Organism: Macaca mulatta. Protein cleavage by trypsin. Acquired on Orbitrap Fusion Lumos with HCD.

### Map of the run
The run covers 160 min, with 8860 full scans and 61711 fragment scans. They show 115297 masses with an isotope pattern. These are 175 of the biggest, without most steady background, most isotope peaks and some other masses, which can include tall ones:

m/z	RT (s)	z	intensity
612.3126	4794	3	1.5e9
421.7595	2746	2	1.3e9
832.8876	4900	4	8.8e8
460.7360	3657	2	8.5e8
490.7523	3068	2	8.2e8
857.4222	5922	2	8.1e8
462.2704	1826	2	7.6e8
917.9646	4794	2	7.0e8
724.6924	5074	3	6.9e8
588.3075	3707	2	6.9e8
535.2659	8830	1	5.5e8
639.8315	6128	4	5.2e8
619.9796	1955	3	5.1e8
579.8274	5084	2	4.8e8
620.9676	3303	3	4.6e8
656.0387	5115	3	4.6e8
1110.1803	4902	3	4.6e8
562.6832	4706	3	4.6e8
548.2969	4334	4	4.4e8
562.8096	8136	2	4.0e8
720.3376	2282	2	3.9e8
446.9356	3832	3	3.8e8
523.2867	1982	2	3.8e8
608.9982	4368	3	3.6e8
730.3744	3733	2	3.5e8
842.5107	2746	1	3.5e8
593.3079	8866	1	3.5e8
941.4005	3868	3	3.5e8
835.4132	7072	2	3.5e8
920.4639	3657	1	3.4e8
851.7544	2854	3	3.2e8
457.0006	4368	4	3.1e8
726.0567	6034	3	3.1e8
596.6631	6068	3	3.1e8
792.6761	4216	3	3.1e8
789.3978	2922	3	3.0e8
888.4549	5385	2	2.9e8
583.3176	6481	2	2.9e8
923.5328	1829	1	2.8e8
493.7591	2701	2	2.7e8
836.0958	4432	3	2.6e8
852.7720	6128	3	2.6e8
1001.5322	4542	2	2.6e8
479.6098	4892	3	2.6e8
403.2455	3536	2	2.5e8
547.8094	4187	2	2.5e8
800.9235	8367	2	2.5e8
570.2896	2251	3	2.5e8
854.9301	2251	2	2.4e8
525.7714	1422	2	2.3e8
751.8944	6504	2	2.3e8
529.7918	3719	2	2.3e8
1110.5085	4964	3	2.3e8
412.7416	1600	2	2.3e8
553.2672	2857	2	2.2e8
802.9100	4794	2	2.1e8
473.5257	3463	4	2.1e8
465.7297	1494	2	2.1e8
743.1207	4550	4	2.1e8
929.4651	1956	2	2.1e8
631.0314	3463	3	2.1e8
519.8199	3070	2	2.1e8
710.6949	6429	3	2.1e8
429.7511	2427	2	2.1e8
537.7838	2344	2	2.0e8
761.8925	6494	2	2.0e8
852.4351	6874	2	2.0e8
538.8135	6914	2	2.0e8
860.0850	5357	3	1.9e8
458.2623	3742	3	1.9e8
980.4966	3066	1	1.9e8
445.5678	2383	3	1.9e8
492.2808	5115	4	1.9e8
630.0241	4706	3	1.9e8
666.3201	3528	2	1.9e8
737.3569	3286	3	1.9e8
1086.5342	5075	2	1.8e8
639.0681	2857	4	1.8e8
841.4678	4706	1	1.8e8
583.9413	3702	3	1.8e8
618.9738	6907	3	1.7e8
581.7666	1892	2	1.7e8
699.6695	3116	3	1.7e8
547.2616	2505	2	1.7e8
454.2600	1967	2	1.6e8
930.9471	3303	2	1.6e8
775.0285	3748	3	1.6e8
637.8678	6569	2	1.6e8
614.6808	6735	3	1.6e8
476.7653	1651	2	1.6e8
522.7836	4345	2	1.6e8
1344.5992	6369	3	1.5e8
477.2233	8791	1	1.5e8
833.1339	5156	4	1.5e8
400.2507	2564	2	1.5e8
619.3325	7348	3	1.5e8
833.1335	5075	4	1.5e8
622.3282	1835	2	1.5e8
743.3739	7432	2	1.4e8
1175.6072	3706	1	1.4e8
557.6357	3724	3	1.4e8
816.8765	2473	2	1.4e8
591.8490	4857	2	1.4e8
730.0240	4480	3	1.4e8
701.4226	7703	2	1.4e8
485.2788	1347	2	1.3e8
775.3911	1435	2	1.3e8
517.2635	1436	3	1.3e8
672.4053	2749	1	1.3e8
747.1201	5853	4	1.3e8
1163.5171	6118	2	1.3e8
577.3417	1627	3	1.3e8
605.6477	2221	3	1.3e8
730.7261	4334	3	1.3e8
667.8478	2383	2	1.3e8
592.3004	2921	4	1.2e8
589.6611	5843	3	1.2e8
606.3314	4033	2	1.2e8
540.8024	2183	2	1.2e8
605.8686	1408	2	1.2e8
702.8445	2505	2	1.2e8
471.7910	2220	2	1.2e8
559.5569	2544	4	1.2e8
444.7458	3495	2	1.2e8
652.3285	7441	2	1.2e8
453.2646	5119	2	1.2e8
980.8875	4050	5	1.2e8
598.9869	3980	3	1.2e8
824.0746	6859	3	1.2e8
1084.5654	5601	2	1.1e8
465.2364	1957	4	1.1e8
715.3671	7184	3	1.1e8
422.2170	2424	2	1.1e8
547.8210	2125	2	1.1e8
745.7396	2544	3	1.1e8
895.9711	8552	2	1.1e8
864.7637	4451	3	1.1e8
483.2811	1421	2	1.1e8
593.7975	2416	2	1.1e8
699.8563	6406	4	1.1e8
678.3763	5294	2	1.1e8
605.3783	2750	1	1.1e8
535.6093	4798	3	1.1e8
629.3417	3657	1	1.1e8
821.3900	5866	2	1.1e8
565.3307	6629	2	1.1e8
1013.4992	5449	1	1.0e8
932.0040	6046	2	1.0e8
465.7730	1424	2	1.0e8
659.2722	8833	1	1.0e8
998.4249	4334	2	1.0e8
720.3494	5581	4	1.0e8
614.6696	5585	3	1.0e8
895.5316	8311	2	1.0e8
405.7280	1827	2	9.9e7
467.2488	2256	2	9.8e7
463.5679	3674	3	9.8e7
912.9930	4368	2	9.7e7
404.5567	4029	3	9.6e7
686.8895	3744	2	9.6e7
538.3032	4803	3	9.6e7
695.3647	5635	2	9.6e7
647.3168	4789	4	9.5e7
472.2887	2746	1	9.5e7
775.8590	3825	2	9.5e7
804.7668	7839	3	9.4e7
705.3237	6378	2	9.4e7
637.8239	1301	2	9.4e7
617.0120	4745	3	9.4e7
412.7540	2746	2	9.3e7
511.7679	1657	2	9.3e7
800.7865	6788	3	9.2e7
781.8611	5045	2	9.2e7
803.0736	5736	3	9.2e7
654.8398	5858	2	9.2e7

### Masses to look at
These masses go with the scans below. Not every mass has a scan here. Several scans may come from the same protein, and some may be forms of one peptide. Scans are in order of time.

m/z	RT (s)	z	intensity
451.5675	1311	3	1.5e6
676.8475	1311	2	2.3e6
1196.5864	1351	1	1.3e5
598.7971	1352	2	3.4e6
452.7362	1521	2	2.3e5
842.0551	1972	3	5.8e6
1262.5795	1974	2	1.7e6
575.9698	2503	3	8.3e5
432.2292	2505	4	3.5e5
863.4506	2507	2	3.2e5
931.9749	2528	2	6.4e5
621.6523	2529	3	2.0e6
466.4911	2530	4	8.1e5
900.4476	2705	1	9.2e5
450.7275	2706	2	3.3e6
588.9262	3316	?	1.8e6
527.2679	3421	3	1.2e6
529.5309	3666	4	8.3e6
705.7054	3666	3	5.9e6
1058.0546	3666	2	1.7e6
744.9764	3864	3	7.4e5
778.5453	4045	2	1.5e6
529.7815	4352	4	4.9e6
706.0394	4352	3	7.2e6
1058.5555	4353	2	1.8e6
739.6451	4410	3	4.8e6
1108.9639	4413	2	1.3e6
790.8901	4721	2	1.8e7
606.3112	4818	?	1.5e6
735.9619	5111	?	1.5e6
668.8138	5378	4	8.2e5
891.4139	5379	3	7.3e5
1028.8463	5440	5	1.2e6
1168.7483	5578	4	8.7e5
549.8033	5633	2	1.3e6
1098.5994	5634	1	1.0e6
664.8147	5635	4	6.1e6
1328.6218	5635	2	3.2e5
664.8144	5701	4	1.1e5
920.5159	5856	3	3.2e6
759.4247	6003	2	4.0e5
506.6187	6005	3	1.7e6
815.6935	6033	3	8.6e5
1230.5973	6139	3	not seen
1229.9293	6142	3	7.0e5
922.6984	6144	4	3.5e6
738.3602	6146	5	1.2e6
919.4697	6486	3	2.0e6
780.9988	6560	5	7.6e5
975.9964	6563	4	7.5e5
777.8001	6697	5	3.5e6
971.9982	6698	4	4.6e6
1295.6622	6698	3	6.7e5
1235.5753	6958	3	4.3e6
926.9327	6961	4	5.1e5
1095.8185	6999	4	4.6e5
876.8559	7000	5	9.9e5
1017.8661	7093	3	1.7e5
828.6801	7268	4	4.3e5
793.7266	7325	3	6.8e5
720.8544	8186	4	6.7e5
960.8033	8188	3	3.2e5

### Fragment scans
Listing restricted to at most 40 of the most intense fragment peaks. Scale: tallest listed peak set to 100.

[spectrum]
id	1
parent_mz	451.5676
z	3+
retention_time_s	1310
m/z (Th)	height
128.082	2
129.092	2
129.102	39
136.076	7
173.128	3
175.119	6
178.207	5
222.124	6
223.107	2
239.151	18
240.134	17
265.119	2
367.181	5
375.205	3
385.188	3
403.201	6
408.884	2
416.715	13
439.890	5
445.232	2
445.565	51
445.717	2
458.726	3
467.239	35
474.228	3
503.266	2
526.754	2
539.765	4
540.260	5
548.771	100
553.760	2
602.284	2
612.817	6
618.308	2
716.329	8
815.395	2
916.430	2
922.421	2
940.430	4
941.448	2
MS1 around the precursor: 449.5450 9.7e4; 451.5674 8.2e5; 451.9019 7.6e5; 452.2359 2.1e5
Peak identities: 136.076 = immonium Y; 175.119 = y1; 239.151 = b2-18; 240.134 = b2-17; 265.119 = internal YT; 367.181 = y5^2; 403.201 = b3-17; 408.884 = y9^3; 416.715 = y6^2; 445.565 = precursor-18^3; 458.726 = y7-17^2; 467.239 = y7^2; 474.228 = y3-17; 503.266 = b4-18; 539.765 = y8-18^2; 540.260 = y8-17^2; 548.771 = y8^2; 602.284 = y4-17; 612.817 = y9^2; 716.329 = y5-17; 815.395 = y6-17
Possible identities:
#1 QKYTVNQC[+57.0215]RR (secure)

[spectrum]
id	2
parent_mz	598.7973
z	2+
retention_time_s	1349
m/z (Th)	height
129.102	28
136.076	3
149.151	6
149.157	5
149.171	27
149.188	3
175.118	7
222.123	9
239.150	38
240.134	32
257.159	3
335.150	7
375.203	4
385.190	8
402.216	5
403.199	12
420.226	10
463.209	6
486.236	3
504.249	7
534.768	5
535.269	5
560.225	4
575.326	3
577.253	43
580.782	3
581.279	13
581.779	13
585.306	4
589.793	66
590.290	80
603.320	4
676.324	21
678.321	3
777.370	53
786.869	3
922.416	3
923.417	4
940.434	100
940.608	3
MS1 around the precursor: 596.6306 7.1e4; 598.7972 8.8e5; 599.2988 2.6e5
Peak identities: 136.076 = immonium Y; 175.118 = y1; 239.150 = b2-18; 240.134 = b2-17; 257.159 = b2; 335.150 = y2; 402.216 = b3-18; 403.199 = b3-17; 420.226 = b3; 463.209 = y3; 504.249 = b4-17; 534.768 = y8^2; 535.269 = y8^2 M+1; 560.225 = y4-17; 577.253 = y4; 589.793 = precursor-18^2; 590.290 = precursor-17^2; 603.320 = b5-17; 676.324 = y5; 777.370 = y6; 922.416 = y7-18; 940.434 = y7
Possible identities:
#1 QKYTVNQC[+57.0215]R (secure)

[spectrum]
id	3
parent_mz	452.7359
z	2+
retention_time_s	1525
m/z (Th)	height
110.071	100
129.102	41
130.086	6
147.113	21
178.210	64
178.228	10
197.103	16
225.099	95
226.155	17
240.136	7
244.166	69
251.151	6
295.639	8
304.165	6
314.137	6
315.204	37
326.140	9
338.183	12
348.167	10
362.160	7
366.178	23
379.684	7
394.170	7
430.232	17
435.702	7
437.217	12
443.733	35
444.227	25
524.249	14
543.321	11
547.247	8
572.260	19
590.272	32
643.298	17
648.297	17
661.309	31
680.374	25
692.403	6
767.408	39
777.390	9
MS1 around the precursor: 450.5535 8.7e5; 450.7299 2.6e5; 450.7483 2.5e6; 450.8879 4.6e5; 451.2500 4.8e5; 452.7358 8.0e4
Peak identities: 110.071 = immonium H; 129.102 = y1-18; 130.086 = y1-17; 147.113 = y1; 197.103 = a2; 225.099 = b2; 226.155 = y2-18; 244.166 = y2; 251.151 = internal HI; 295.639 = b5^2; 315.204 = y3; 338.183 = internal SHI; 362.160 = b3; 366.178 = internal HID; 379.684 = b7^2; 430.232 = y4; 437.217 = internal HIDA; 443.733 = precursor-18^2; 444.227 = precursor-17^2; 543.321 = y5; 572.260 = b5-18; 590.272 = b5; 643.298 = b6-18; 661.309 = b6; 680.374 = y6; 767.408 = y7
Possible identities:
#1 HSHIDAPK (secure)

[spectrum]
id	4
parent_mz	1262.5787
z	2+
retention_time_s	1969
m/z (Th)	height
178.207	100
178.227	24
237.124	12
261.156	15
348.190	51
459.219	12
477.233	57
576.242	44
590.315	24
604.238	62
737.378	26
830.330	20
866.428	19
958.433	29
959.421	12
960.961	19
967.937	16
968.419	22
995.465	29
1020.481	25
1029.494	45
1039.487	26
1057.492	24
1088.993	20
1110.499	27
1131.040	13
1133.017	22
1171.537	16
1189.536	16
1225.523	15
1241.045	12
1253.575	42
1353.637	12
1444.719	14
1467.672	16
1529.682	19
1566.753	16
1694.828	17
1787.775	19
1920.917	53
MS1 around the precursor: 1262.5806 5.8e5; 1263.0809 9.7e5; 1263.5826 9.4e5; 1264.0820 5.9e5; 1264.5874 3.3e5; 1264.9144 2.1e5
Peak identities: 237.124 = a2; 261.156 = y2; 348.190 = y3; 459.219 = y4-18; 477.233 = y4; 576.242 = a5; 590.315 = y5; 604.238 = b5; 737.378 = y6; 830.330 = b7; 866.428 = y7; 958.433 = b8; 959.421 = b16-17^2; 960.961 = y16^2; 967.937 = b16^2; 995.465 = y8; 1020.481 = y17-18^2; 1029.494 = y17^2; 1039.487 = b9-18; 1057.492 = b9; 1088.993 = b18^2; 1110.499 = y9; 1171.537 = b10; 1189.536 = b20^2; 1225.523 = y10; 1253.575 = precursor-18^2; 1353.637 = y11; 1467.672 = y12; 1529.682 = b13; 1566.753 = y13; 1694.828 = y14; 1787.775 = b15; 1920.917 = y16
Possible identities:
#1 TYSDHPEKVNKDDEEFIESNK (secure)

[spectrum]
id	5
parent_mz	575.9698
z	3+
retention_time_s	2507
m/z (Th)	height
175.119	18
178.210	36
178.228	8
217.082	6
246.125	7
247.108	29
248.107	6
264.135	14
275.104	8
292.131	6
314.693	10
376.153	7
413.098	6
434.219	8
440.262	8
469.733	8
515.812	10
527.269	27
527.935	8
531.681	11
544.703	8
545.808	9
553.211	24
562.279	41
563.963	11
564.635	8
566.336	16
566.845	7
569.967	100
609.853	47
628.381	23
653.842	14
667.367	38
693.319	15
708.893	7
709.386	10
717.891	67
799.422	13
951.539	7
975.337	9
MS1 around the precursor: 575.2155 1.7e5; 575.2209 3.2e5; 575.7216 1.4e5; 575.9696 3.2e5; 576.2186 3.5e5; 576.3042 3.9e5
Peak identities: 217.082 = internal TD; 264.135 = a2; 275.104 = b2-17; 292.131 = b2; 314.693 = y5^2; 376.153 = b3-17; 515.812 = y8^2; 566.336 = y9^2; 569.967 = precursor-18^3; 609.853 = y10^2; 628.381 = y5; 667.367 = y11^2; 708.893 = y12-18^2; 717.891 = y12^2; 799.422 = y13^2
Possible identities:
#1 QYTDSTFRVPVERK (secure)

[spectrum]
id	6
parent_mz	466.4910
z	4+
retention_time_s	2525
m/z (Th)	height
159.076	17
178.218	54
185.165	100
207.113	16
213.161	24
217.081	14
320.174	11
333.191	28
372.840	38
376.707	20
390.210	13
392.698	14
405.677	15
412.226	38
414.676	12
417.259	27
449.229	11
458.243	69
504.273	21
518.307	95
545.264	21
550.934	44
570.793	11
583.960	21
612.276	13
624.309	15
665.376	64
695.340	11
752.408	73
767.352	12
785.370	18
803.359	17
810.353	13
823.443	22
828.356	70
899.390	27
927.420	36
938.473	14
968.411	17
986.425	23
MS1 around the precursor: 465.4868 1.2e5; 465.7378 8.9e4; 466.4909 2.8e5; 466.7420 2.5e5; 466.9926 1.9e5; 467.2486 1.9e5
Peak identities: 159.076 = internal AS; 185.165 = a2; 213.161 = b2; 217.081 = internal TD; 320.174 = internal YR; 333.191 = y5^2; 376.707 = y6^2; 412.226 = y7^2; 417.259 = y3; 518.307 = y4; 550.934 = y13^3; 583.960 = y14^3; 612.276 = internal YREY; 665.376 = y5; 752.408 = y6; 823.443 = y7; 938.473 = y8
Possible identities:
#1 LVYREYTDASFTNRK (secure)

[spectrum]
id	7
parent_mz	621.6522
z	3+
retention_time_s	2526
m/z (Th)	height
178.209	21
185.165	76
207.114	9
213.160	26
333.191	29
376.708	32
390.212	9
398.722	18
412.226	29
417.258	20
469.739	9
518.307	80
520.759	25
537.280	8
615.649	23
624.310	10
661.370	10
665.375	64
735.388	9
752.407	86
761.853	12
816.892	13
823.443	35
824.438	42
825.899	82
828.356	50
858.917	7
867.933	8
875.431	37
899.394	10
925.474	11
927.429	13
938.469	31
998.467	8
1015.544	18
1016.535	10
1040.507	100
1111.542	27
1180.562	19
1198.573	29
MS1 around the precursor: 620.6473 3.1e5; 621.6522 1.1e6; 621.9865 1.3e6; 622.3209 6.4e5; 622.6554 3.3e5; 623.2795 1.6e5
Same neutral mass as scan 6, at another charge and at about the same time. Recurring here: that scan's y4, y5, y5^2, y6, y6^2, y7, y7^2 and y8.
Peak identities: 185.165 = a2; 213.160 = b2; 333.191 = y5^2; 376.708 = y6^2; 412.226 = y7^2; 417.258 = y3; 469.739 = y8^2; 518.307 = y4; 520.759 = b8^2; 615.649 = precursor-18^3; 661.370 = b5; 665.375 = y5; 735.388 = y6-17; 752.407 = y6; 816.892 = y13-18^2; 823.443 = y7; 824.438 = b6; 825.899 = y13^2; 858.917 = b14^2; 875.431 = y14^2; 925.474 = b7; 938.469 = y8; 1040.507 = b8; 1111.542 = b9; 1180.562 = b10-18; 1198.573 = b10
Possible identities:
#1 LVYREYTDASFTNRK (secure)

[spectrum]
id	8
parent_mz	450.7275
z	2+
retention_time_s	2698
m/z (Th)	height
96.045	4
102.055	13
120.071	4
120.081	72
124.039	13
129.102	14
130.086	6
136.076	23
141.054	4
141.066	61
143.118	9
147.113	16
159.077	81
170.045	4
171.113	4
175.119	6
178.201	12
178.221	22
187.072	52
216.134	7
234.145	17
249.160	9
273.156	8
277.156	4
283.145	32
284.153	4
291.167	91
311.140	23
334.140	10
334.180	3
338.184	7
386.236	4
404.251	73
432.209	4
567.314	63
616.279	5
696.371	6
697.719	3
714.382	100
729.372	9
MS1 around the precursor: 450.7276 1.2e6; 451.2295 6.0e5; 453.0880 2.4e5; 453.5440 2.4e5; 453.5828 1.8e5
Peak identities: 102.055 = immonium E; 120.081 = immonium F; 129.102 = y1-18; 130.086 = y1-17; 136.076 = immonium Y; 143.118 = internal IG-28; 147.113 = y1; 159.077 = a2; 171.113 = internal IG; 187.072 = b2; 216.134 = y2-18; 234.145 = y2; 249.160 = internal YI-28; 273.156 = y3-18; 277.156 = internal YI; 283.145 = internal FY-28; 291.167 = y3; 311.140 = internal FY; 334.140 = b3; 386.236 = y4-18; 404.251 = y4; 567.314 = y5; 696.371 = y6-18; 714.382 = y6
Possible identities:
#1 GEFYIGSK (secure)

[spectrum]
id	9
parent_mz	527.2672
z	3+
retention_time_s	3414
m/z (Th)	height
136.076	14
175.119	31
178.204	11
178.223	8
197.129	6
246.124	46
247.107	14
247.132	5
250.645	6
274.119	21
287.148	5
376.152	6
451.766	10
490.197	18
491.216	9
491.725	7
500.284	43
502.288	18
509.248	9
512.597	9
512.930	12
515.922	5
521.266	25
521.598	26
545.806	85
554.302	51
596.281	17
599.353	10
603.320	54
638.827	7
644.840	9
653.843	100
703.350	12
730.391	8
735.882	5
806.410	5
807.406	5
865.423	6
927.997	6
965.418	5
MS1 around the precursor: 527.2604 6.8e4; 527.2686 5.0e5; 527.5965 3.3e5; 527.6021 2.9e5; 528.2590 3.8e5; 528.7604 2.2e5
Peak identities: 136.076 = immonium Y; 175.119 = y1; 197.129 = internal VP; 247.107 = internal YT[-18.0106]; 250.645 = y4^2; 274.119 = b2-18; 451.766 = y7^2; 490.197 = b4; 500.284 = y4; 502.288 = y8^2; 521.266 = precursor-18^3; 521.598 = precursor-17^3; 545.806 = y9^2; 599.353 = y5; 603.320 = y10^2; 638.827 = b11^2; 644.840 = y11^2; 703.350 = b12^2
Possible identities:
#1 QYT[-18.0106]DSTFRVPVER (favoured)
#2 QYTD[-18.0106]STFRVPVER (outside chance)
Too few site-determining ions to place the modification firmly.

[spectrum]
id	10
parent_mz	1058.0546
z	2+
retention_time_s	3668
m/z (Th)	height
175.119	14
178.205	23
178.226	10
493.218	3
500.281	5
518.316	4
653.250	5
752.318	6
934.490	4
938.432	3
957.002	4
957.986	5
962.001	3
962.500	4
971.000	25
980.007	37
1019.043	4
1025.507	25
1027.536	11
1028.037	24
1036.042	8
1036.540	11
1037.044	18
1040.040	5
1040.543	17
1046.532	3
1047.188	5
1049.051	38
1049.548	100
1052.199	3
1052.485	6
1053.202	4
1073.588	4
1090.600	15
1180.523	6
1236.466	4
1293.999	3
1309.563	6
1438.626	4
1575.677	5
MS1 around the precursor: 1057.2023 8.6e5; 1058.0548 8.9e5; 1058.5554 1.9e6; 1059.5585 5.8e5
Peak identities: 175.119 = y1; 500.281 = y4; 518.316 = b4; 962.001 = b16-18^2; 962.500 = b16-18^2 M+1; 971.000 = b16^2; 1025.507 = b8; 1049.051 = precursor-18^2; 1049.548 = precursor-17^2; 1090.600 = y9
Possible identities:
#1 VVYRQYTDSTFRVPVER (probable)

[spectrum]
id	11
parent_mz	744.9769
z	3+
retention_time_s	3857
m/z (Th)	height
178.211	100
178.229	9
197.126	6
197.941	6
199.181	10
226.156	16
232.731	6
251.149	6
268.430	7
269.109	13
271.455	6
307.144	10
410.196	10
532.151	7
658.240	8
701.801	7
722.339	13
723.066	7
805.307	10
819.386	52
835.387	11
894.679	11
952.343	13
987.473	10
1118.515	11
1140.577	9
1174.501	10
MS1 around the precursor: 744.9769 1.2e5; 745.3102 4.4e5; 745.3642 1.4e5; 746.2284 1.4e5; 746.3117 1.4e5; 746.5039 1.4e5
Peak identities: 269.109 = b2; 307.144 = y2; 410.196 = y7^2; 658.240 = b6; 722.339 = y6; 805.307 = b7; 819.386 = y7; 952.343 = b8; 1118.515 = y10
Possible identities:
#1 MHSMNGFM[+15.9949]YGNQPGLNMC[+57.0215]K (probable)
#2 MHSM[+15.9949]NGFMYGNQPGLNMC[+57.0215]K (outside chance)
Too few site-determining ions to place the modification firmly.

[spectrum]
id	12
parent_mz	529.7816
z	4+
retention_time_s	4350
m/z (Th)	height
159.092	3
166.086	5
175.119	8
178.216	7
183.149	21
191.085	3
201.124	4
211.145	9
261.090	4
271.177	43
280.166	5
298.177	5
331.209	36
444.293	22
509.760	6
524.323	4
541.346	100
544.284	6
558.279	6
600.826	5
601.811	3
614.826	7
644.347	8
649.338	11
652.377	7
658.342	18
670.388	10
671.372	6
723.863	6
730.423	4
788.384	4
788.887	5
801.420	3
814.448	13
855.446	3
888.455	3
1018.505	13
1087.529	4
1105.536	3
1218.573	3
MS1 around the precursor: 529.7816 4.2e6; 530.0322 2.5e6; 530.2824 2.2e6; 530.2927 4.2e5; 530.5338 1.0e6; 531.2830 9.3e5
Peak identities: 175.119 = y1; 183.149 = internal PL-28; 201.124 = b2; 211.145 = internal PL; 261.090 = internal ME; 271.177 = y5^2; 280.166 = internal PLS-18; 298.177 = internal PLS; 331.209 = y3; 444.293 = y4; 509.760 = b9^2; 524.323 = y5-17; 541.346 = y5; 558.279 = b10^2; 614.826 = b11^2; 649.338 = b12-18^2; 652.377 = y6-18; 658.342 = b12^2; 670.388 = y6; 723.863 = b13^2; 788.384 = b14^2; 788.887 = b14^2 M+1; 801.420 = y7; 855.446 = b8; 888.455 = y8; 1018.505 = b9
Possible identities:
#1 VTFHNKGAYPLSMEPIGVR (secure)

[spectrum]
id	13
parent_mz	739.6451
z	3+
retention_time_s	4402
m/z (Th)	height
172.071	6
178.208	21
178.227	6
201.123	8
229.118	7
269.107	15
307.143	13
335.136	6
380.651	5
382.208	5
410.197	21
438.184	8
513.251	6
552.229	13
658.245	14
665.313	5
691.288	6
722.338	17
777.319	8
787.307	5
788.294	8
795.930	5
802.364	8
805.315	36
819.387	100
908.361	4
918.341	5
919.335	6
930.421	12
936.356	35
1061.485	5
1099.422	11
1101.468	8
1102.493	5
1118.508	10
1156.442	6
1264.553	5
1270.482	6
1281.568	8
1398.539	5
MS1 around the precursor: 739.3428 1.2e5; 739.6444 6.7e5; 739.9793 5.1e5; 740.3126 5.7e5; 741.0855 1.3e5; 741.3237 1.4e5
Relative to scan 11, the neutral mass is about 16.00 Da lighter. Shared peaks include that scan's b2, b6, b7, y2, y6, y7, y7^2 and y10. Shifted by that mass: scan 11's b8 to 936.356.
Peak identities: 172.071 = internal NG; 269.107 = b2; 307.143 = y2; 335.136 = internal YGN; 382.208 = internal PGLN; 410.197 = y7^2; 438.184 = y3; 513.251 = internal PGLNM; 552.229 = y4; 658.245 = b6; 665.313 = y5; 722.338 = y6; 777.319 = a7; 787.307 = b7-18; 788.294 = b7-17; 802.364 = y7-17; 805.315 = b7; 819.387 = y7; 908.361 = a8; 918.341 = b8-18; 919.335 = b8-17; 930.421 = y8-17; 936.356 = b8; 1061.485 = y9; 1099.422 = b9; 1118.508 = y10; 1156.442 = b10; 1264.553 = y11-17; 1270.482 = b11; 1281.568 = y11; 1398.539 = b12
Possible identities:
#1 MHSMNGFMYGNQPGLNMC[+57.0215]K (secure)

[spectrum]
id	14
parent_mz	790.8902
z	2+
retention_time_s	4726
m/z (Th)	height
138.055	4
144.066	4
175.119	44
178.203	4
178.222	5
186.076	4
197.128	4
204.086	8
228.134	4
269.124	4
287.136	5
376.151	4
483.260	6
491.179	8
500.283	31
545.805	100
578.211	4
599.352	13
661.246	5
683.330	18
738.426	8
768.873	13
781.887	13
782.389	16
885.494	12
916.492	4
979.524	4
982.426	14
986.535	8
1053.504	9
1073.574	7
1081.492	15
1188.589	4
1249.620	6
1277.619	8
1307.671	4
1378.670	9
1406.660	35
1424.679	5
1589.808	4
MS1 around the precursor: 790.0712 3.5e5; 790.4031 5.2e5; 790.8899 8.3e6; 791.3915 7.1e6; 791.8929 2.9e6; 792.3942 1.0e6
Against scan 10, the neutral mass is about 534.33 Da lighter. Shared peaks include scan 10's y1 and y4. Moved by the same mass: that scan's b8 to 491.179 (b4 here).
Peak identities: 175.119 = y1; 197.128 = internal VP; 287.136 = y2-17; 376.151 = b3; 483.260 = y4-17; 491.179 = b4; 500.283 = y4; 545.805 = y9^2; 578.211 = b5; 599.352 = y5; 661.246 = b6-18; 738.426 = y6-17; 781.887 = precursor-18^2; 782.389 = precursor-18^2 M+1; 885.494 = y7-17; 982.426 = b8; 986.535 = y8-17; 1053.504 = a9; 1073.574 = y9-17; 1081.492 = b9; 1249.620 = a11; 1277.619 = b11; 1378.670 = a12; 1406.660 = b12
Possible identities:
#1 [-17.0265]-QYTDSTFRVPVER (secure)

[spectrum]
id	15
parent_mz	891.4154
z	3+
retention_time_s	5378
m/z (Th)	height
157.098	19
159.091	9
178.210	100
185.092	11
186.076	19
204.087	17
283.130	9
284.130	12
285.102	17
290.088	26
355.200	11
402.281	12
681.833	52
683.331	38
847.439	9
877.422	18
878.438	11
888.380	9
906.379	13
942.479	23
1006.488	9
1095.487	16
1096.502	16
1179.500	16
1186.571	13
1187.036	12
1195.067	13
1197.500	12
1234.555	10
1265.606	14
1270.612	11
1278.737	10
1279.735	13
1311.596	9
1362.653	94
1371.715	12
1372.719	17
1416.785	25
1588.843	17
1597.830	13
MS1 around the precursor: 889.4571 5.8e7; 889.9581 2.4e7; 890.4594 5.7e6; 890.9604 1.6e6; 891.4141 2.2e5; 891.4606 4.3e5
Peak identities: 285.102 = b2; 355.200 = internal GSLP; 402.281 = y3; 681.833 = y12^2; 877.422 = y7; 906.379 = b8; 1095.487 = y9; 1179.500 = b11-18; 1197.500 = b11; 1265.606 = y11; 1362.653 = y12
Possible identities:
#1 M[+15.9949]HSVNGYTFGSLPGLSMC[+57.0215]AEDRVK (probable)

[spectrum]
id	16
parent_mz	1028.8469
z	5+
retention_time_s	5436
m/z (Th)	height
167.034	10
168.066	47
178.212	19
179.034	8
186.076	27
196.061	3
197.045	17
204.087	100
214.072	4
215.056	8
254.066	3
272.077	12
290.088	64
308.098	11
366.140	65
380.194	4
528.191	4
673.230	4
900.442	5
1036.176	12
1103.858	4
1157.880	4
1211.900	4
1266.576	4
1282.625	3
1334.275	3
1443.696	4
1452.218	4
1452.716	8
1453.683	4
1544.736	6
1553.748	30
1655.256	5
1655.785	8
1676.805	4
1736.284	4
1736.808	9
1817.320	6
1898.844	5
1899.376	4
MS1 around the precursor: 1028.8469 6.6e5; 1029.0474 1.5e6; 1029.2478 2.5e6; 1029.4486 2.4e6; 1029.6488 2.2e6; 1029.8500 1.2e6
Peak identities: -
Possible identities: no confident match

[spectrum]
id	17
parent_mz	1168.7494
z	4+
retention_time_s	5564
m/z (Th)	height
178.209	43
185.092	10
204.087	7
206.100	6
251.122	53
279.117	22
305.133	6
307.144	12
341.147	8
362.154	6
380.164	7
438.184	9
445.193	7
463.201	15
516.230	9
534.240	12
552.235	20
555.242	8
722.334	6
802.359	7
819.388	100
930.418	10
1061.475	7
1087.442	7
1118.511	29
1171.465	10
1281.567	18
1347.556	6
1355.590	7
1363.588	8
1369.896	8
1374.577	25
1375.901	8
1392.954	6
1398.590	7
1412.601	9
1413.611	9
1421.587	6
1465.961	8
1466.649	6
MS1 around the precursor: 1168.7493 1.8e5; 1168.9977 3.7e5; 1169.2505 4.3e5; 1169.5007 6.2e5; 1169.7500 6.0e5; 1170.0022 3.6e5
Against scan 13, this peptide measures about 2455.06 Da heavier. Shared peaks include scan 13's y2, y3, y4, y6, y7, y9, y10 and y11.
Peak identities: 251.122 = a2; 279.117 = b2; 307.144 = y2; 341.147 = internal PDQ; 362.154 = b3-18; 380.164 = b3; 438.184 = y3; 463.201 = b4-18; 534.240 = b5-18; 552.235 = y4; 555.242 = internal PDQVD; 722.334 = y6; 802.359 = y7-17; 819.388 = y7; 930.418 = y8-17; 1061.475 = y9; 1118.511 = y10; 1281.567 = y11; 1412.601 = y12; 1413.611 = y12 M+1
Possible identities:
#1 MFTTAPDQVDKEDEDFQESNKMHSMNGFMYGNQPGLNMC[+57.0215]K (probable)

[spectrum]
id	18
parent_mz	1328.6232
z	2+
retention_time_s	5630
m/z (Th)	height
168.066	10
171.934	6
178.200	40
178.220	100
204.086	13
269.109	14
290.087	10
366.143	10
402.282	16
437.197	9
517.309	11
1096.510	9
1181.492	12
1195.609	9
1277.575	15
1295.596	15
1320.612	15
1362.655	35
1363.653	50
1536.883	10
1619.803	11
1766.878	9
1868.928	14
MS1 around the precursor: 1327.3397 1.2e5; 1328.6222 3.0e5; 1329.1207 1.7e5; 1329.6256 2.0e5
Relative to scan 15, this peptide measures about 15.99 Da lighter. Recurring here: scan 15's y3 and y12. Shifted by that mass: scan 15's b2 to 269.109, b11 to 1181.492.
Peak identities: 269.109 = b2; 402.282 = y3; 437.197 = b4-18; 517.309 = y4; 1181.492 = b11; 1277.575 = b12-17; 1362.655 = y12; 1363.653 = y12 M+1; 1619.803 = y15; 1766.878 = y16
Possible identities:
#1 MHSVNGYTFGSLPGLSMC[+57.0215]AEDRVK (probable)

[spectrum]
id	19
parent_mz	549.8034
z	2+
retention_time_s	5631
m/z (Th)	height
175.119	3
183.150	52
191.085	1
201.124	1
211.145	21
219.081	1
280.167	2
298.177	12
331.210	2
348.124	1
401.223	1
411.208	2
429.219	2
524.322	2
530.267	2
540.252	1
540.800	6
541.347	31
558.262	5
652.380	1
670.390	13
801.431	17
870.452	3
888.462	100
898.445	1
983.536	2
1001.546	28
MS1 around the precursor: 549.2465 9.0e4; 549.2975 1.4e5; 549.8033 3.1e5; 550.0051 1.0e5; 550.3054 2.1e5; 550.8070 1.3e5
Compared with scan 12, this peptide measures about 1017.51 Da lighter. The peaks in common include scan 12's y1, y3, y5, y6, y7 and y8.
Peak identities: 175.119 = y1; 183.150 = a2; 191.085 = internal SM-28; 201.124 = internal LS; 211.145 = b2; 219.081 = internal SM; 280.167 = b3-18; 298.177 = b3; 331.210 = y3; 348.124 = internal SME; 401.223 = y7^2; 411.208 = b4-18; 429.219 = b4; 524.322 = y5-17; 530.267 = a5; 540.252 = b5-18; 540.800 = precursor-18^2; 541.347 = y5; 558.262 = b5; 652.380 = y6-18; 670.390 = y6; 801.431 = y7; 870.452 = y8-18; 888.462 = y8; 983.536 = y9-18; 1001.546 = y9
Possible identities:
#1 PLSMEPIGVR (secure)

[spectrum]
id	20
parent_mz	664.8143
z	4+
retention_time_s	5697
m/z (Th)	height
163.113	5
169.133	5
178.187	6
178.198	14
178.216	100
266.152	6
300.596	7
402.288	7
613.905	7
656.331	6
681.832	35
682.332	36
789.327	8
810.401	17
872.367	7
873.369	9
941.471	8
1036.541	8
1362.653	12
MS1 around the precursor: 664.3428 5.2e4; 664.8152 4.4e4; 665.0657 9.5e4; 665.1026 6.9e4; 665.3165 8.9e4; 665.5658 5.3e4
Compared with scan 15, this peptide measures about 16.00 Da lighter. The peaks in common include scan 15's y3, y12 and y12^2.
Peak identities: 402.288 = y3; 681.832 = y12^2; 682.332 = y12^2 M+1; 789.327 = b7; 810.401 = y15^2; 872.367 = b8-18; 873.369 = b8-17; 1362.653 = y12
Possible identities:
#1 MHSVNGYTFGSLPGLSMC[+57.0215]AEDRVK (uncertain)

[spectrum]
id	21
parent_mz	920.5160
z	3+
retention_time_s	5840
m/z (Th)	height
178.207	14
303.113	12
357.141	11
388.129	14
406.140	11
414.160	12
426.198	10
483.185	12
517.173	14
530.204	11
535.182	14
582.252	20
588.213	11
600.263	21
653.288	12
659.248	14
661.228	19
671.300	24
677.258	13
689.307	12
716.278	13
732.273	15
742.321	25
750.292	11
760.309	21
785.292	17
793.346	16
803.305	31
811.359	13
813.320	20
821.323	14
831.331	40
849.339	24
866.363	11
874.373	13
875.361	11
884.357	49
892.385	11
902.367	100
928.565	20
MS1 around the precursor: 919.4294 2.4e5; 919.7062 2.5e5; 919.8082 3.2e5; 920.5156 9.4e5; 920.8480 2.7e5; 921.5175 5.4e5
Peak identities: 928.565 = y8
Possible identities:
#1 IYHSHIDAPKDIASGLIGPLIIC[+57.0215]KK (uncertain)

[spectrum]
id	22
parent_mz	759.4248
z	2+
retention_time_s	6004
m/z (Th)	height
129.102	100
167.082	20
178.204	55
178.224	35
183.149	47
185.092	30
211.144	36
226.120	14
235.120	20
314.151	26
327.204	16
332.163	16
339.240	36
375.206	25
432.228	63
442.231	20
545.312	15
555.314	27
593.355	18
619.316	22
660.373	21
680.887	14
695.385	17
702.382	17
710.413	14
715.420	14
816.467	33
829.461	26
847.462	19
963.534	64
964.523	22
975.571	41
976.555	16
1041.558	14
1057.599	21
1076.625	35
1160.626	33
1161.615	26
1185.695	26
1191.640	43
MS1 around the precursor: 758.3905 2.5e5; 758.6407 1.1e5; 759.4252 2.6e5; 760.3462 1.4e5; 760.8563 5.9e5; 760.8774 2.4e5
Peak identities: 129.102 = y1-18; 327.204 = b3; 375.206 = y3; 432.228 = y4; 442.231 = b4; 545.312 = y5; 555.314 = b5; 660.373 = y12^2; 702.382 = b6; 715.420 = y7; 816.467 = y8; 963.534 = y9; 1076.625 = y10; 1191.640 = y11
Possible identities:
#1 PTKDIFTGLIGPMK (secure)

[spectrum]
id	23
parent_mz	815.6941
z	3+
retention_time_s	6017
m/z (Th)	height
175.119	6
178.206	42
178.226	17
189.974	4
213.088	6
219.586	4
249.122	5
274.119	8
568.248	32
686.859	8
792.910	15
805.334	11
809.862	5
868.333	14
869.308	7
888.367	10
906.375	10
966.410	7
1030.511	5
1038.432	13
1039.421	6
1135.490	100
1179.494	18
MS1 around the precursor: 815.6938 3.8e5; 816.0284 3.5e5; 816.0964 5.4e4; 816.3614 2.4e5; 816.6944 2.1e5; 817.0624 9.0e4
Compared with scan 15, this peptide measures about 227.16 Da lighter. Shared peaks include scan 15's b8. Shifted by that mass, divided by the ion's charge: scan 15's y3 to 175.119 (y1 here), y9 to 868.333 (y7 here), y11 to 1038.432 (y9 here), y12 to 1135.490 (y10 here), y12^2 to 568.248 (y10^2 here).
Peak identities: 175.119 = y1; 249.122 = internal TF; 568.248 = y10^2; 805.334 = b7; 868.333 = y7; 888.367 = b8-18; 906.375 = b8; 1038.432 = y9; 1135.490 = y10; 1179.494 = b11-18
Possible identities:
#1 M[+15.9949]HSVNGYTFGSLPGLSMC[+57.0215]AEDR (probable)

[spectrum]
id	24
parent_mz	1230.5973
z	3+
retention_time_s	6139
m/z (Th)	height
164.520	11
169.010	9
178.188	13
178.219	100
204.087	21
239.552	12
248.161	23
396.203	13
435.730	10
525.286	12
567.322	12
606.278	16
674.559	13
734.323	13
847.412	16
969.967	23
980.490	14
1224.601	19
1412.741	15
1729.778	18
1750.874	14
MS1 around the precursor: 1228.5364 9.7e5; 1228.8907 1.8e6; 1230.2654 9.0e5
Peak identities: 248.161 = y2; 525.286 = b5; 606.278 = y5; 734.323 = y6; 847.412 = y7; 1729.778 = y15; 1750.874 = b15
Possible identities:
#1 APGIWLLHC[+57.0215]HVTDHIHAGMETTYTVLQNEDTK at M+2 (uncertain)

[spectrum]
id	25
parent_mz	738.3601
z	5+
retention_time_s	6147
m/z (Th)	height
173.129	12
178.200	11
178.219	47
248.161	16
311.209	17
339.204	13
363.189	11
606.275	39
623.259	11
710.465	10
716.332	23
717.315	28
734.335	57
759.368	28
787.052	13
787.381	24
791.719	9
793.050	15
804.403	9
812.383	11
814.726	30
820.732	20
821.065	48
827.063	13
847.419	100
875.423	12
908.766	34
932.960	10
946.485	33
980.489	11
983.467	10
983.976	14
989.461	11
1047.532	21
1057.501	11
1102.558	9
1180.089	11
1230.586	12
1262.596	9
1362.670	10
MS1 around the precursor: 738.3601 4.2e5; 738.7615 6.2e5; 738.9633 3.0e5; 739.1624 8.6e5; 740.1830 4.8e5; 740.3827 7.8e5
Peak identities: 248.161 = y2; 311.209 = a4; 339.204 = b4; 363.189 = y3; 606.275 = y5; 734.335 = y6; 759.368 = b20^3; 793.050 = b21^3; 847.419 = y7; 946.485 = y8; 1047.532 = y9; 1230.586 = b22-18^2
Possible identities:
#1 APGIWLLHC[+57.0215]HVTDHIHAGMETTYTVLQNEDTK (probable)

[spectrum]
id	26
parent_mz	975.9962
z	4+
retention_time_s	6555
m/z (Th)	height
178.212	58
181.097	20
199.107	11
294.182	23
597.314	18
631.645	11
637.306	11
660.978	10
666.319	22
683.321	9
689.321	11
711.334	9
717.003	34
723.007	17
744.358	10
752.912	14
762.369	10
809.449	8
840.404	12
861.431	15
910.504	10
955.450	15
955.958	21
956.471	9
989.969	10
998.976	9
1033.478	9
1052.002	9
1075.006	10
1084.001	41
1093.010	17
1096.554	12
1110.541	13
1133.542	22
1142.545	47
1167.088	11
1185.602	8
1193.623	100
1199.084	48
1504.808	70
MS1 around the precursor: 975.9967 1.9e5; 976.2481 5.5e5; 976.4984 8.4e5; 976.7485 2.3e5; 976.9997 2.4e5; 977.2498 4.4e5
Peak identities: 181.097 = internal PT-18; 199.107 = internal PT; 597.314 = y10^2; 637.306 = b17^3; 666.319 = b18^3; 689.321 = b12-18^2; 752.912 = y13^2; 809.449 = y6; 840.404 = b15^2; 910.504 = y7; 955.450 = b17^2; 955.958 = b17^2 M+1; 989.969 = b18-18^2; 998.976 = b18^2; 1033.478 = b9-17; 1084.001 = b20-18^2; 1093.010 = b20^2; 1096.554 = y9; 1133.542 = b21-18^2; 1142.545 = b21^2; 1167.088 = y21-17^2; 1193.623 = y10; 1199.084 = b22^2; 1504.808 = y13
Possible identities:
#1 NM[+15.9949]ATRPYSIHAHGVQTESSTVIPTLPGETLTYVWK (probable)

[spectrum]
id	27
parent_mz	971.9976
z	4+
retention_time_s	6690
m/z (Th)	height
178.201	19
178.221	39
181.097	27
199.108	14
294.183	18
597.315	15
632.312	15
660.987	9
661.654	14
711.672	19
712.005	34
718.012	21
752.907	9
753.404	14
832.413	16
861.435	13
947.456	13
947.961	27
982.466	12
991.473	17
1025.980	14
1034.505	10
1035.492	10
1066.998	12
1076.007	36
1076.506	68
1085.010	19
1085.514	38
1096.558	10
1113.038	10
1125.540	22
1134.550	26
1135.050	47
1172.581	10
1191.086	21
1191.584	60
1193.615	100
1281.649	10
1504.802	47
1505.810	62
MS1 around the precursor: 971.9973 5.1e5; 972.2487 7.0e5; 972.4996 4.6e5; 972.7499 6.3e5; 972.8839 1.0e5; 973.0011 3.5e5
Compared with scan 26, this peptide measures about 15.99 Da lighter. The peaks in common include scan 26's y9, y10, y10^2, y13 and y13^2. Moved by the same mass, divided by the ion's charge: that scan's b15^2 to 832.413, b17^2 to 947.456, b18^3 to 660.987, b20^2 to 1085.010, b21^2 to 1134.550.
Peak identities: 181.097 = internal PT-18; 199.108 = internal PT; 597.315 = y10^2; 660.987 = b18^3; 752.907 = y13^2; 753.404 = y13^2 M+1; 832.413 = b15^2; 947.456 = b17^2; 947.961 = b17^2 M+1; 982.466 = b18-17^2; 1025.980 = b19-17^2; 1034.505 = b9; 1076.007 = b20-18^2; 1076.506 = b20-17^2; 1085.010 = b20^2; 1085.514 = b20^2 M+1; 1096.558 = y9; 1125.540 = b21-18^2; 1134.550 = b21^2; 1135.050 = b21^2 M+1; 1191.086 = b22^2; 1193.615 = y10; 1504.802 = y13; 1505.810 = y13 M+1
Possible identities:
#1 NMATRPYSIHAHGVQTESSTVIPTLPGETLTYVWK (probable)

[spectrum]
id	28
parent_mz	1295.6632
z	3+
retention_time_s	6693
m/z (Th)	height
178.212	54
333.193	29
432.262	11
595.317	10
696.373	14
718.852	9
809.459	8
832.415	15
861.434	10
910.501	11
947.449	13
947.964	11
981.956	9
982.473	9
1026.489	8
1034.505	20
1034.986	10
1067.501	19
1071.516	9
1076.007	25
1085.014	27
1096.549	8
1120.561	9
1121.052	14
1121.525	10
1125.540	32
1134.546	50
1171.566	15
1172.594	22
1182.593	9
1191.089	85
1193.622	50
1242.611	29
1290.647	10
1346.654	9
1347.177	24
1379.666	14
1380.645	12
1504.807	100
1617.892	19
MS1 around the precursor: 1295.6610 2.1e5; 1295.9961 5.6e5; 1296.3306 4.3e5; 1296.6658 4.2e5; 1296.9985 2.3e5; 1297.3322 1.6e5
The same neutral mass as scan 27, at another charge and at about the same time. Recurring here: that scan's b9, b15^2, b17^2, b20^2, b21^2, b22^2, y10 and y13.
Peak identities: 333.193 = y2; 432.262 = y3; 595.317 = y4; 696.373 = y5; 718.852 = b13^2; 809.459 = y6; 832.415 = b15^2; 910.501 = y7; 947.449 = b17^2; 981.956 = b18-18^2; 982.473 = b18-17^2; 1034.505 = b9; 1076.007 = b20-18^2; 1085.014 = b20^2; 1125.540 = b21-18^2; 1134.546 = b21^2; 1171.566 = b10; 1182.593 = b22-17^2; 1191.089 = b22^2; 1193.622 = y10; 1242.611 = b11; 1379.666 = b12; 1504.807 = y13; 1617.892 = y14
Possible identities:
#1 NMATRPYSIHAHGVQTESSTVIPTLPGETLTYVWK (secure)

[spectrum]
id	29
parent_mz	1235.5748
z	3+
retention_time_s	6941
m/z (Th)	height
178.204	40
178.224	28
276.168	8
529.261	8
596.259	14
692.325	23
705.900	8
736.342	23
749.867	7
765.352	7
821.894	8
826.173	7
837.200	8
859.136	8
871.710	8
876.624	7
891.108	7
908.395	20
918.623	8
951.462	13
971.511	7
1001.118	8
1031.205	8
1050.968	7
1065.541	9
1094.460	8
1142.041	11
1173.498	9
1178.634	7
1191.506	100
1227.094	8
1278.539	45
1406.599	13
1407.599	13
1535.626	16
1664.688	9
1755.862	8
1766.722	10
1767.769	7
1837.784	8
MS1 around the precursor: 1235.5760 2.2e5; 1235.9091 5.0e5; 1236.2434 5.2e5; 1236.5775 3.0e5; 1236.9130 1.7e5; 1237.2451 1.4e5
Peak identities: 276.168 = y2; 529.261 = b5; 596.259 = y11^2; 692.325 = b6; 736.342 = y6; 765.352 = b13^2; 821.894 = b14^2; 908.395 = y8; 1094.460 = y10; 1173.498 = y11-18; 1191.506 = y11; 1278.539 = y12; 1406.599 = y13; 1407.599 = y13 M+1; 1535.626 = y14; 1664.688 = y15; 1755.862 = b15
Possible identities:
#1 ADDKVYPGQQYTYLLLATEEQSPGEGDSNC[+57.0215]VTR (probable)

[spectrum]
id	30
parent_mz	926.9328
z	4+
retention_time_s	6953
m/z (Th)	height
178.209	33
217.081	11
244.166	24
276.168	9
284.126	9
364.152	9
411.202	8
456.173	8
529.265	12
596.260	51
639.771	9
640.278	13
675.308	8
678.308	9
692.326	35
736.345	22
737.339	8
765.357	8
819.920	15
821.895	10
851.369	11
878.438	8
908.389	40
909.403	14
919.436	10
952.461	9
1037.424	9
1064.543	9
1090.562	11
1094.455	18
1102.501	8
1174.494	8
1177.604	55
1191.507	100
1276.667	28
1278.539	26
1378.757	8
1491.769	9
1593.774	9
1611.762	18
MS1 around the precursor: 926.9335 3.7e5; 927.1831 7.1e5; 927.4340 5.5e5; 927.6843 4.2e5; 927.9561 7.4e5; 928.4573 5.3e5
Same neutral mass as scan 29, at another charge and at about the same time. Recurring here: scan 29's b14^2, y2, y6, y8, y10, y11, y11^2 and y12.
Peak identities: 276.168 = y2; 284.126 = internal PGE; 411.202 = internal PGQQ; 456.173 = internal PGEGD; 529.265 = b5; 596.260 = y11^2; 639.771 = y12^2; 640.278 = y12^2 M+1; 675.308 = b6-17; 692.326 = b6; 736.345 = y6; 765.357 = b13^2; 821.895 = b14^2; 851.369 = y7; 878.438 = b15^2; 908.389 = y8; 1037.424 = y9; 1094.455 = y10; 1102.501 = b10; 1174.494 = y11-17; 1191.507 = y11; 1278.539 = y12
Possible identities:
#1 ADDKVYPGQQYTYLLLATEEQSPGEGDSNC[+57.0215]VTR (probable)

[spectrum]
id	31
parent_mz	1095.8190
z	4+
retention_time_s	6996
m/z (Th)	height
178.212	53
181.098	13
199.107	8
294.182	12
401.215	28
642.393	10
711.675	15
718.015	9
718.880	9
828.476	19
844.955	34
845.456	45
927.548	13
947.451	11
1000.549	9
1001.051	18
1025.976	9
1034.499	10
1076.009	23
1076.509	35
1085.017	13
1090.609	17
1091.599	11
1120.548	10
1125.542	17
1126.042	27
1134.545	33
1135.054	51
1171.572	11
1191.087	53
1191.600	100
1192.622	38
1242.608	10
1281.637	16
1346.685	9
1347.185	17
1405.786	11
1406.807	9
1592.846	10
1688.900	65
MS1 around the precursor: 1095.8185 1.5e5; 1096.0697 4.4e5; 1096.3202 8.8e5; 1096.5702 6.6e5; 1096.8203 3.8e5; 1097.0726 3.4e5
Relative to scan 28, the neutral mass is about 495.28 Da heavier. The peaks in common include that scan's b10, b11, b17^2, b20^2, b21^2 and b22^2. Moved by the same mass: scan 28's y2 to 828.476 (y6 here), y3 to 927.548 (y7 here), y4 to 1090.609 (y8 here), y7 to 1405.786 (y11 here), y10 to 1688.900 (y14 here).
Peak identities: 181.098 = internal PT-18; 199.107 = internal PT; 401.215 = y3; 642.393 = y5; 828.476 = y6; 844.955 = y14^2; 845.456 = y14^2 M+1; 927.548 = y7; 947.451 = b17^2; 1000.549 = y17^2; 1001.051 = y17^2 M+1; 1025.976 = b19-17^2; 1076.009 = b20-18^2; 1076.509 = b20-17^2; 1085.017 = b20^2; 1090.609 = y8; 1125.542 = b21-18^2; 1126.042 = b21-17^2; 1134.545 = b21^2; 1135.054 = b21^2 M+1; 1171.572 = b10; 1191.087 = b22^2; 1242.608 = b11; 1281.637 = b24-17^2; 1346.685 = b25^2; 1347.185 = b25^2 M+1; 1405.786 = y11; 1688.900 = y14
Possible identities:
#1 NMATRPYSIHAHGVQTESSTVIPTLPGETLTYVWKIPER (probable)

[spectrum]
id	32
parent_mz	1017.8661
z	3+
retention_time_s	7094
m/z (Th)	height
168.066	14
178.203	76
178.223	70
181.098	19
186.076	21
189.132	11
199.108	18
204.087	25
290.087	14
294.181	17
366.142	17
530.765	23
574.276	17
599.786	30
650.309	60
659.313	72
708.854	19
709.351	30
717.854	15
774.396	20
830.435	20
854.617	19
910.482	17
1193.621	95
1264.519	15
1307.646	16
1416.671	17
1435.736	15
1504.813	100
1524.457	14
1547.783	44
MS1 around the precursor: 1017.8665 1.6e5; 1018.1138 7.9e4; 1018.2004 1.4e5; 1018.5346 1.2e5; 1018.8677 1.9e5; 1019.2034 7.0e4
Against scan 27, the neutral mass is about 833.38 Da lighter. Recurring here: that scan's y10 and y13. Moved by the same mass, divided by the ion's charge: that scan's b17^2 to 530.765 (b10^2 here), b21^2 to 717.854 (b14^2 here), b22^2 to 774.396 (b15^2 here).
Peak identities: 181.098 = internal PT-18; 199.108 = internal PT; 530.765 = b10^2; 574.276 = b11^2; 659.313 = b13-18^2; 708.854 = b14-18^2; 709.351 = b14-17^2; 717.854 = b14^2; 774.396 = b15^2; 830.435 = b8; 1193.621 = y10; 1416.671 = b14-18; 1504.813 = y13; 1547.783 = b15
Possible identities:
#1 SIHAHGVQTESSTVIPTLPGETLTYVWK (uncertain)

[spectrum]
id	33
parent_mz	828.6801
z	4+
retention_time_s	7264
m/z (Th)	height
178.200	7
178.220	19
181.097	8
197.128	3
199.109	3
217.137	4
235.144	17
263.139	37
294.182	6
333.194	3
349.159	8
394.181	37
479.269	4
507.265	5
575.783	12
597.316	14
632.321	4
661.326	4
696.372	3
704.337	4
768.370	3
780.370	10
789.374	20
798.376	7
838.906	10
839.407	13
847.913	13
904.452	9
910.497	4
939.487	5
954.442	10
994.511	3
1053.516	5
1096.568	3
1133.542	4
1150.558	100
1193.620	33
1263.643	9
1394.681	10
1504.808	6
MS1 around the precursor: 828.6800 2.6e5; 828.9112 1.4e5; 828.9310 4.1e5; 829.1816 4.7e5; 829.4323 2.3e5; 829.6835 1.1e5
Relative to scan 27, the neutral mass is about 573.27 Da lighter. Recurring here: that scan's y9, y10, y10^2 and y13. Moved by the same mass, divided by the ion's charge: that scan's b20^2 to 798.376 (b15^2 here), b21^2 to 847.913 (b16^2 here), b22^2 to 904.452 (b17^2 here).
Peak identities: 333.194 = y2; 597.316 = y10^2; 696.372 = y5; 704.337 = b13^2; 789.374 = b15-18^2; 798.376 = b15^2; 838.906 = b16-18^2; 839.407 = b16-18^2 M+1; 847.913 = b16^2; 904.452 = b17^2; 910.497 = y7; 1096.568 = y9; 1193.620 = y10; 1504.808 = y13
Possible identities:
#1 PYSIHAHGVQTESSTVIPTLPGETLTYVWK (probable)

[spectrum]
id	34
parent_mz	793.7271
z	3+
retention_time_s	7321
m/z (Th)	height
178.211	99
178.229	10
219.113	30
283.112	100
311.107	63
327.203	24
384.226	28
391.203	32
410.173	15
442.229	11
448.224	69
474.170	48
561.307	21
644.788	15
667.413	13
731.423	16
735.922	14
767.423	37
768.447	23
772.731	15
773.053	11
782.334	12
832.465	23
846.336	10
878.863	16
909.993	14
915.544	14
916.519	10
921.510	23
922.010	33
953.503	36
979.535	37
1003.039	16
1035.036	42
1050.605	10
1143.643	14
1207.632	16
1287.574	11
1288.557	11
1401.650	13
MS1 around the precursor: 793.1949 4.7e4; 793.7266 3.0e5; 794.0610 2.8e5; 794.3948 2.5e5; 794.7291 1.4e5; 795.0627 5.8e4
Peak identities: 283.112 = a2; 311.107 = b2; 327.203 = y3-64; 384.226 = y4-64; 391.203 = y3; 410.173 = b3-64; 442.229 = internal DPTK; 448.224 = y4; 474.170 = b3; 561.307 = y5; 667.413 = y7-64; 731.423 = y7; 767.423 = y14^2; 782.334 = b7-64; 832.465 = y8; 846.336 = b7; 909.993 = y17^2; 921.510 = y18-64^2; 922.010 = y18-64^2 M+1; 953.503 = y18^2; 979.535 = y9; 1003.039 = y19-64^2; 1035.036 = y19^2; 1143.643 = y11-64; 1207.632 = y11; 1287.574 = b11
Possible identities:
#1 M[+15.9949]YYSAVDPTKDIFTGLIGPM[+15.9949]K (secure)

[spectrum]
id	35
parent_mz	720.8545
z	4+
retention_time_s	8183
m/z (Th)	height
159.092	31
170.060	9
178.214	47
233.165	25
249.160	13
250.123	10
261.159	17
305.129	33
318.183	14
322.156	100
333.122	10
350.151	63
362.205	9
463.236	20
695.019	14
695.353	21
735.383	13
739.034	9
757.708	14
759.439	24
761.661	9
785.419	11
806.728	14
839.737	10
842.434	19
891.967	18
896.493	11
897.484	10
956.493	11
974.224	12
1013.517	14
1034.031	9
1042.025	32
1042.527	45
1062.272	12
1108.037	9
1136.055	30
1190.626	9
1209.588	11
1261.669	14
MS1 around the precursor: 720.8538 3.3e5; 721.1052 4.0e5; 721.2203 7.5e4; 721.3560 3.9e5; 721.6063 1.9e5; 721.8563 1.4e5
Peak identities: 159.092 = immonium W; 261.159 = y2; 318.183 = internal LFG; 322.156 = a2; 350.151 = b2; 362.205 = y3; 463.236 = b3; 695.019 = y19^3; 695.353 = y19^3 M+1; 735.383 = y13^2; 757.708 = y21^3; 759.439 = y7; 806.728 = y22^3; 842.434 = y15^2; 891.967 = y16^2; 896.493 = y8; 956.493 = y17^2; 1013.517 = y18^2; 1042.025 = y19^2; 1042.527 = y19^2 M+1; 1136.055 = y21^2; 1190.626 = y10; 1209.588 = y22^2; 1261.669 = y11
Possible identities:
#1 WYLFGMGNEVDVHAAFFHGQVLTNK (secure)

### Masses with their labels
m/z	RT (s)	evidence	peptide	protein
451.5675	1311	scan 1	QKYTVNQC[+57.0215]RR	Ceruloplasmin (A0A1D5QT32)
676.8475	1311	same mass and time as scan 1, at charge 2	QKYTVNQC[+57.0215]RR	Ceruloplasmin (A0A1D5QT32)
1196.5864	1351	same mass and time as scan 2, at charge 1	QKYTVNQC[+57.0215]R	Ceruloplasmin (A0A1D5QT32)
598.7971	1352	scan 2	QKYTVNQC[+57.0215]R	Ceruloplasmin (A0A1D5QT32)
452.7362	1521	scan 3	HSHIDAPK	Ceruloplasmin (A0A1D5QT32)
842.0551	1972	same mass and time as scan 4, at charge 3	TYSDHPEKVNKDDEEFIESNK	Ceruloplasmin (A0A1D5QT32)
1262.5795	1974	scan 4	TYSDHPEKVNKDDEEFIESNK	Ceruloplasmin (A0A1D5QT32)
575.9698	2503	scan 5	QYTDSTFRVPVERK	Ceruloplasmin (A0A1D5QT32)
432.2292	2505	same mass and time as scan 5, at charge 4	QYTDSTFRVPVERK	Ceruloplasmin (A0A1D5QT32)
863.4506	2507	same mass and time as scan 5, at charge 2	QYTDSTFRVPVERK	Ceruloplasmin (A0A1D5QT32)
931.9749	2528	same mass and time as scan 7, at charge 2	LVYREYTDASFTNRK	Ceruloplasmin (A0A1D5QT32)
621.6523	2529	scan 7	LVYREYTDASFTNRK	Ceruloplasmin (A0A1D5QT32)
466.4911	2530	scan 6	LVYREYTDASFTNRK	Ceruloplasmin (A0A1D5QT32)
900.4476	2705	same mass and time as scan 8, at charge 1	GEFYIGSK	Ceruloplasmin (A0A1D5QT32)
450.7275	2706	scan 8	GEFYIGSK	Ceruloplasmin (A0A1D5QT32)
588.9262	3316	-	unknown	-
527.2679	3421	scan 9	QYT[-18.0106]DSTFRVPVER (uncertain)	Ceruloplasmin (A0A1D5QT32), if the peptide is right
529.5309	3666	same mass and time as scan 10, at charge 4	VVYRQYTDSTFRVPVER	Ceruloplasmin (A0A1D5QT32)
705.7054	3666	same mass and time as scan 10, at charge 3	VVYRQYTDSTFRVPVER	Ceruloplasmin (A0A1D5QT32)
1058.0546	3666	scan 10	VVYRQYTDSTFRVPVER	Ceruloplasmin (A0A1D5QT32)
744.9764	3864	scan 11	MHSMNGFM[+15.9949]YGNQPGLNMC[+57.0215]K (site uncertain)	Ceruloplasmin (A0A1D5QT32)
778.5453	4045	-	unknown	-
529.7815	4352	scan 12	VTFHNKGAYPLSMEPIGVR	Ceruloplasmin (A0A1D5QT32)
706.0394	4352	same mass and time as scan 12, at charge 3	VTFHNKGAYPLSMEPIGVR	Ceruloplasmin (A0A1D5QT32)
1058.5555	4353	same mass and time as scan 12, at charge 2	VTFHNKGAYPLSMEPIGVR	Ceruloplasmin (A0A1D5QT32)
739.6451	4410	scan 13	MHSMNGFMYGNQPGLNMC[+57.0215]K	Ceruloplasmin (A0A1D5QT32)
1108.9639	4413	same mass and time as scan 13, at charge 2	MHSMNGFMYGNQPGLNMC[+57.0215]K	Ceruloplasmin (A0A1D5QT32)
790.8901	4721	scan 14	[-17.0265]-QYTDSTFRVPVER	Ceruloplasmin (A0A1D5QT32)
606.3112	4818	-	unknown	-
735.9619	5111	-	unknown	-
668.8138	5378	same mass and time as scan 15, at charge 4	M[+15.9949]HSVNGYTFGSLPGLSMC[+57.0215]AEDRVK	Ceruloplasmin (A0A1D5QT32)
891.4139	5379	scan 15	M[+15.9949]HSVNGYTFGSLPGLSMC[+57.0215]AEDRVK	Ceruloplasmin (A0A1D5QT32)
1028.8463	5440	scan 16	unknown	-
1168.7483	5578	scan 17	MFTTAPDQVDKEDEDFQESNKMHSMNGFMYGNQPGLNMC[+57.0215]K	Ceruloplasmin (A0A1D5QT32)
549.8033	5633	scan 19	PLSMEPIGVR	Ceruloplasmin (A0A1D5QT32)
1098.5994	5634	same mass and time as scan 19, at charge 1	PLSMEPIGVR	Ceruloplasmin (A0A1D5QT32)
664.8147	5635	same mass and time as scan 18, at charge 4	MHSVNGYTFGSLPGLSMC[+57.0215]AEDRVK	Ceruloplasmin (A0A1D5QT32)
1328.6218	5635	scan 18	MHSVNGYTFGSLPGLSMC[+57.0215]AEDRVK	Ceruloplasmin (A0A1D5QT32)
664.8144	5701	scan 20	MHSVNGYTFGSLPGLSMC[+57.0215]AEDRVK (uncertain)	Ceruloplasmin (A0A1D5QT32), if the peptide is right
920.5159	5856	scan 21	IYHSHIDAPKDIASGLIGPLIIC[+57.0215]KK (uncertain)	Ceruloplasmin (A0A1D5QT32), if the peptide is right
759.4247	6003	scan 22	PTKDIFTGLIGPMK	Ceruloplasmin (A0A1D5QT32)
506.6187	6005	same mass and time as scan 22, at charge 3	PTKDIFTGLIGPMK	Ceruloplasmin (A0A1D5QT32)
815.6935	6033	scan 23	M[+15.9949]HSVNGYTFGSLPGLSMC[+57.0215]AEDR	Ceruloplasmin (A0A1D5QT32)
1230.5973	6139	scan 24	APGIWLLHC[+57.0215]HVTDHIHAGMETTYTVLQNEDTK at M+2 (uncertain)	Ceruloplasmin (A0A1D5QT32), if the peptide is right
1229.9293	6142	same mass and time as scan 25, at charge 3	APGIWLLHC[+57.0215]HVTDHIHAGMETTYTVLQNEDTK	Ceruloplasmin (A0A1D5QT32)
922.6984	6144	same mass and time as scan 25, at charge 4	APGIWLLHC[+57.0215]HVTDHIHAGMETTYTVLQNEDTK	Ceruloplasmin (A0A1D5QT32)
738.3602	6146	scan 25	APGIWLLHC[+57.0215]HVTDHIHAGMETTYTVLQNEDTK	Ceruloplasmin (A0A1D5QT32)
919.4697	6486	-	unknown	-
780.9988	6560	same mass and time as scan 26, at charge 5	NM[+15.9949]ATRPYSIHAHGVQTESSTVIPTLPGETLTYVWK	Ceruloplasmin (A0A1D5QT32)
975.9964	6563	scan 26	NM[+15.9949]ATRPYSIHAHGVQTESSTVIPTLPGETLTYVWK	Ceruloplasmin (A0A1D5QT32)
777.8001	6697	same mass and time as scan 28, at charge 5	NMATRPYSIHAHGVQTESSTVIPTLPGETLTYVWK	Ceruloplasmin (A0A1D5QT32)
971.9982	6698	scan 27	NMATRPYSIHAHGVQTESSTVIPTLPGETLTYVWK	Ceruloplasmin (A0A1D5QT32)
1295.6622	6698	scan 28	NMATRPYSIHAHGVQTESSTVIPTLPGETLTYVWK	Ceruloplasmin (A0A1D5QT32)
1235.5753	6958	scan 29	ADDKVYPGQQYTYLLLATEEQSPGEGDSNC[+57.0215]VTR	Ceruloplasmin (A0A1D5QT32)
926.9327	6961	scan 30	ADDKVYPGQQYTYLLLATEEQSPGEGDSNC[+57.0215]VTR	Ceruloplasmin (A0A1D5QT32)
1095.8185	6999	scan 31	NMATRPYSIHAHGVQTESSTVIPTLPGETLTYVWKIPER	Ceruloplasmin (A0A1D5QT32)
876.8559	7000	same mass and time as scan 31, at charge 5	NMATRPYSIHAHGVQTESSTVIPTLPGETLTYVWKIPER	Ceruloplasmin (A0A1D5QT32)
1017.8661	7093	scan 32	SIHAHGVQTESSTVIPTLPGETLTYVWK (uncertain)	Ceruloplasmin (A0A1D5QT32), if the peptide is right
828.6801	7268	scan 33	PYSIHAHGVQTESSTVIPTLPGETLTYVWK	Ceruloplasmin (A0A1D5QT32)
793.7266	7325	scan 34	M[+15.9949]YYSAVDPTKDIFTGLIGPM[+15.9949]K	Ceruloplasmin (A0A1D5QT32)
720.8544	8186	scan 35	WYLFGMGNEVDVHAAFFHGQVLTNK	Ceruloplasmin (A0A1D5QT32)
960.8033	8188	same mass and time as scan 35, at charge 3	WYLFGMGNEVDVHAAFFHGQVLTNK	Ceruloplasmin (A0A1D5QT32)

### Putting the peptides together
- Scans 1, 2, 3, 4, 5, 6, 7, 8, 10, 11, 12, 13, 14, 15, 17, 18, 19, 22, 23, 25, 26, 27, 28, 29, 30, 31, 33, 34 and 35: 23 peptides of Ceruloplasmin (CP, A0A1D5QT32). These scans cover residues 145-177, 180-187, 259-307, 423-437, 463-481, 538-558, 599-638, 711-720, 771-778, 782-799, 826-864, 937-957 and 1032-1063 of its 1065 residues. Scans 9, 20, 21, 24 and 32 may belong here too.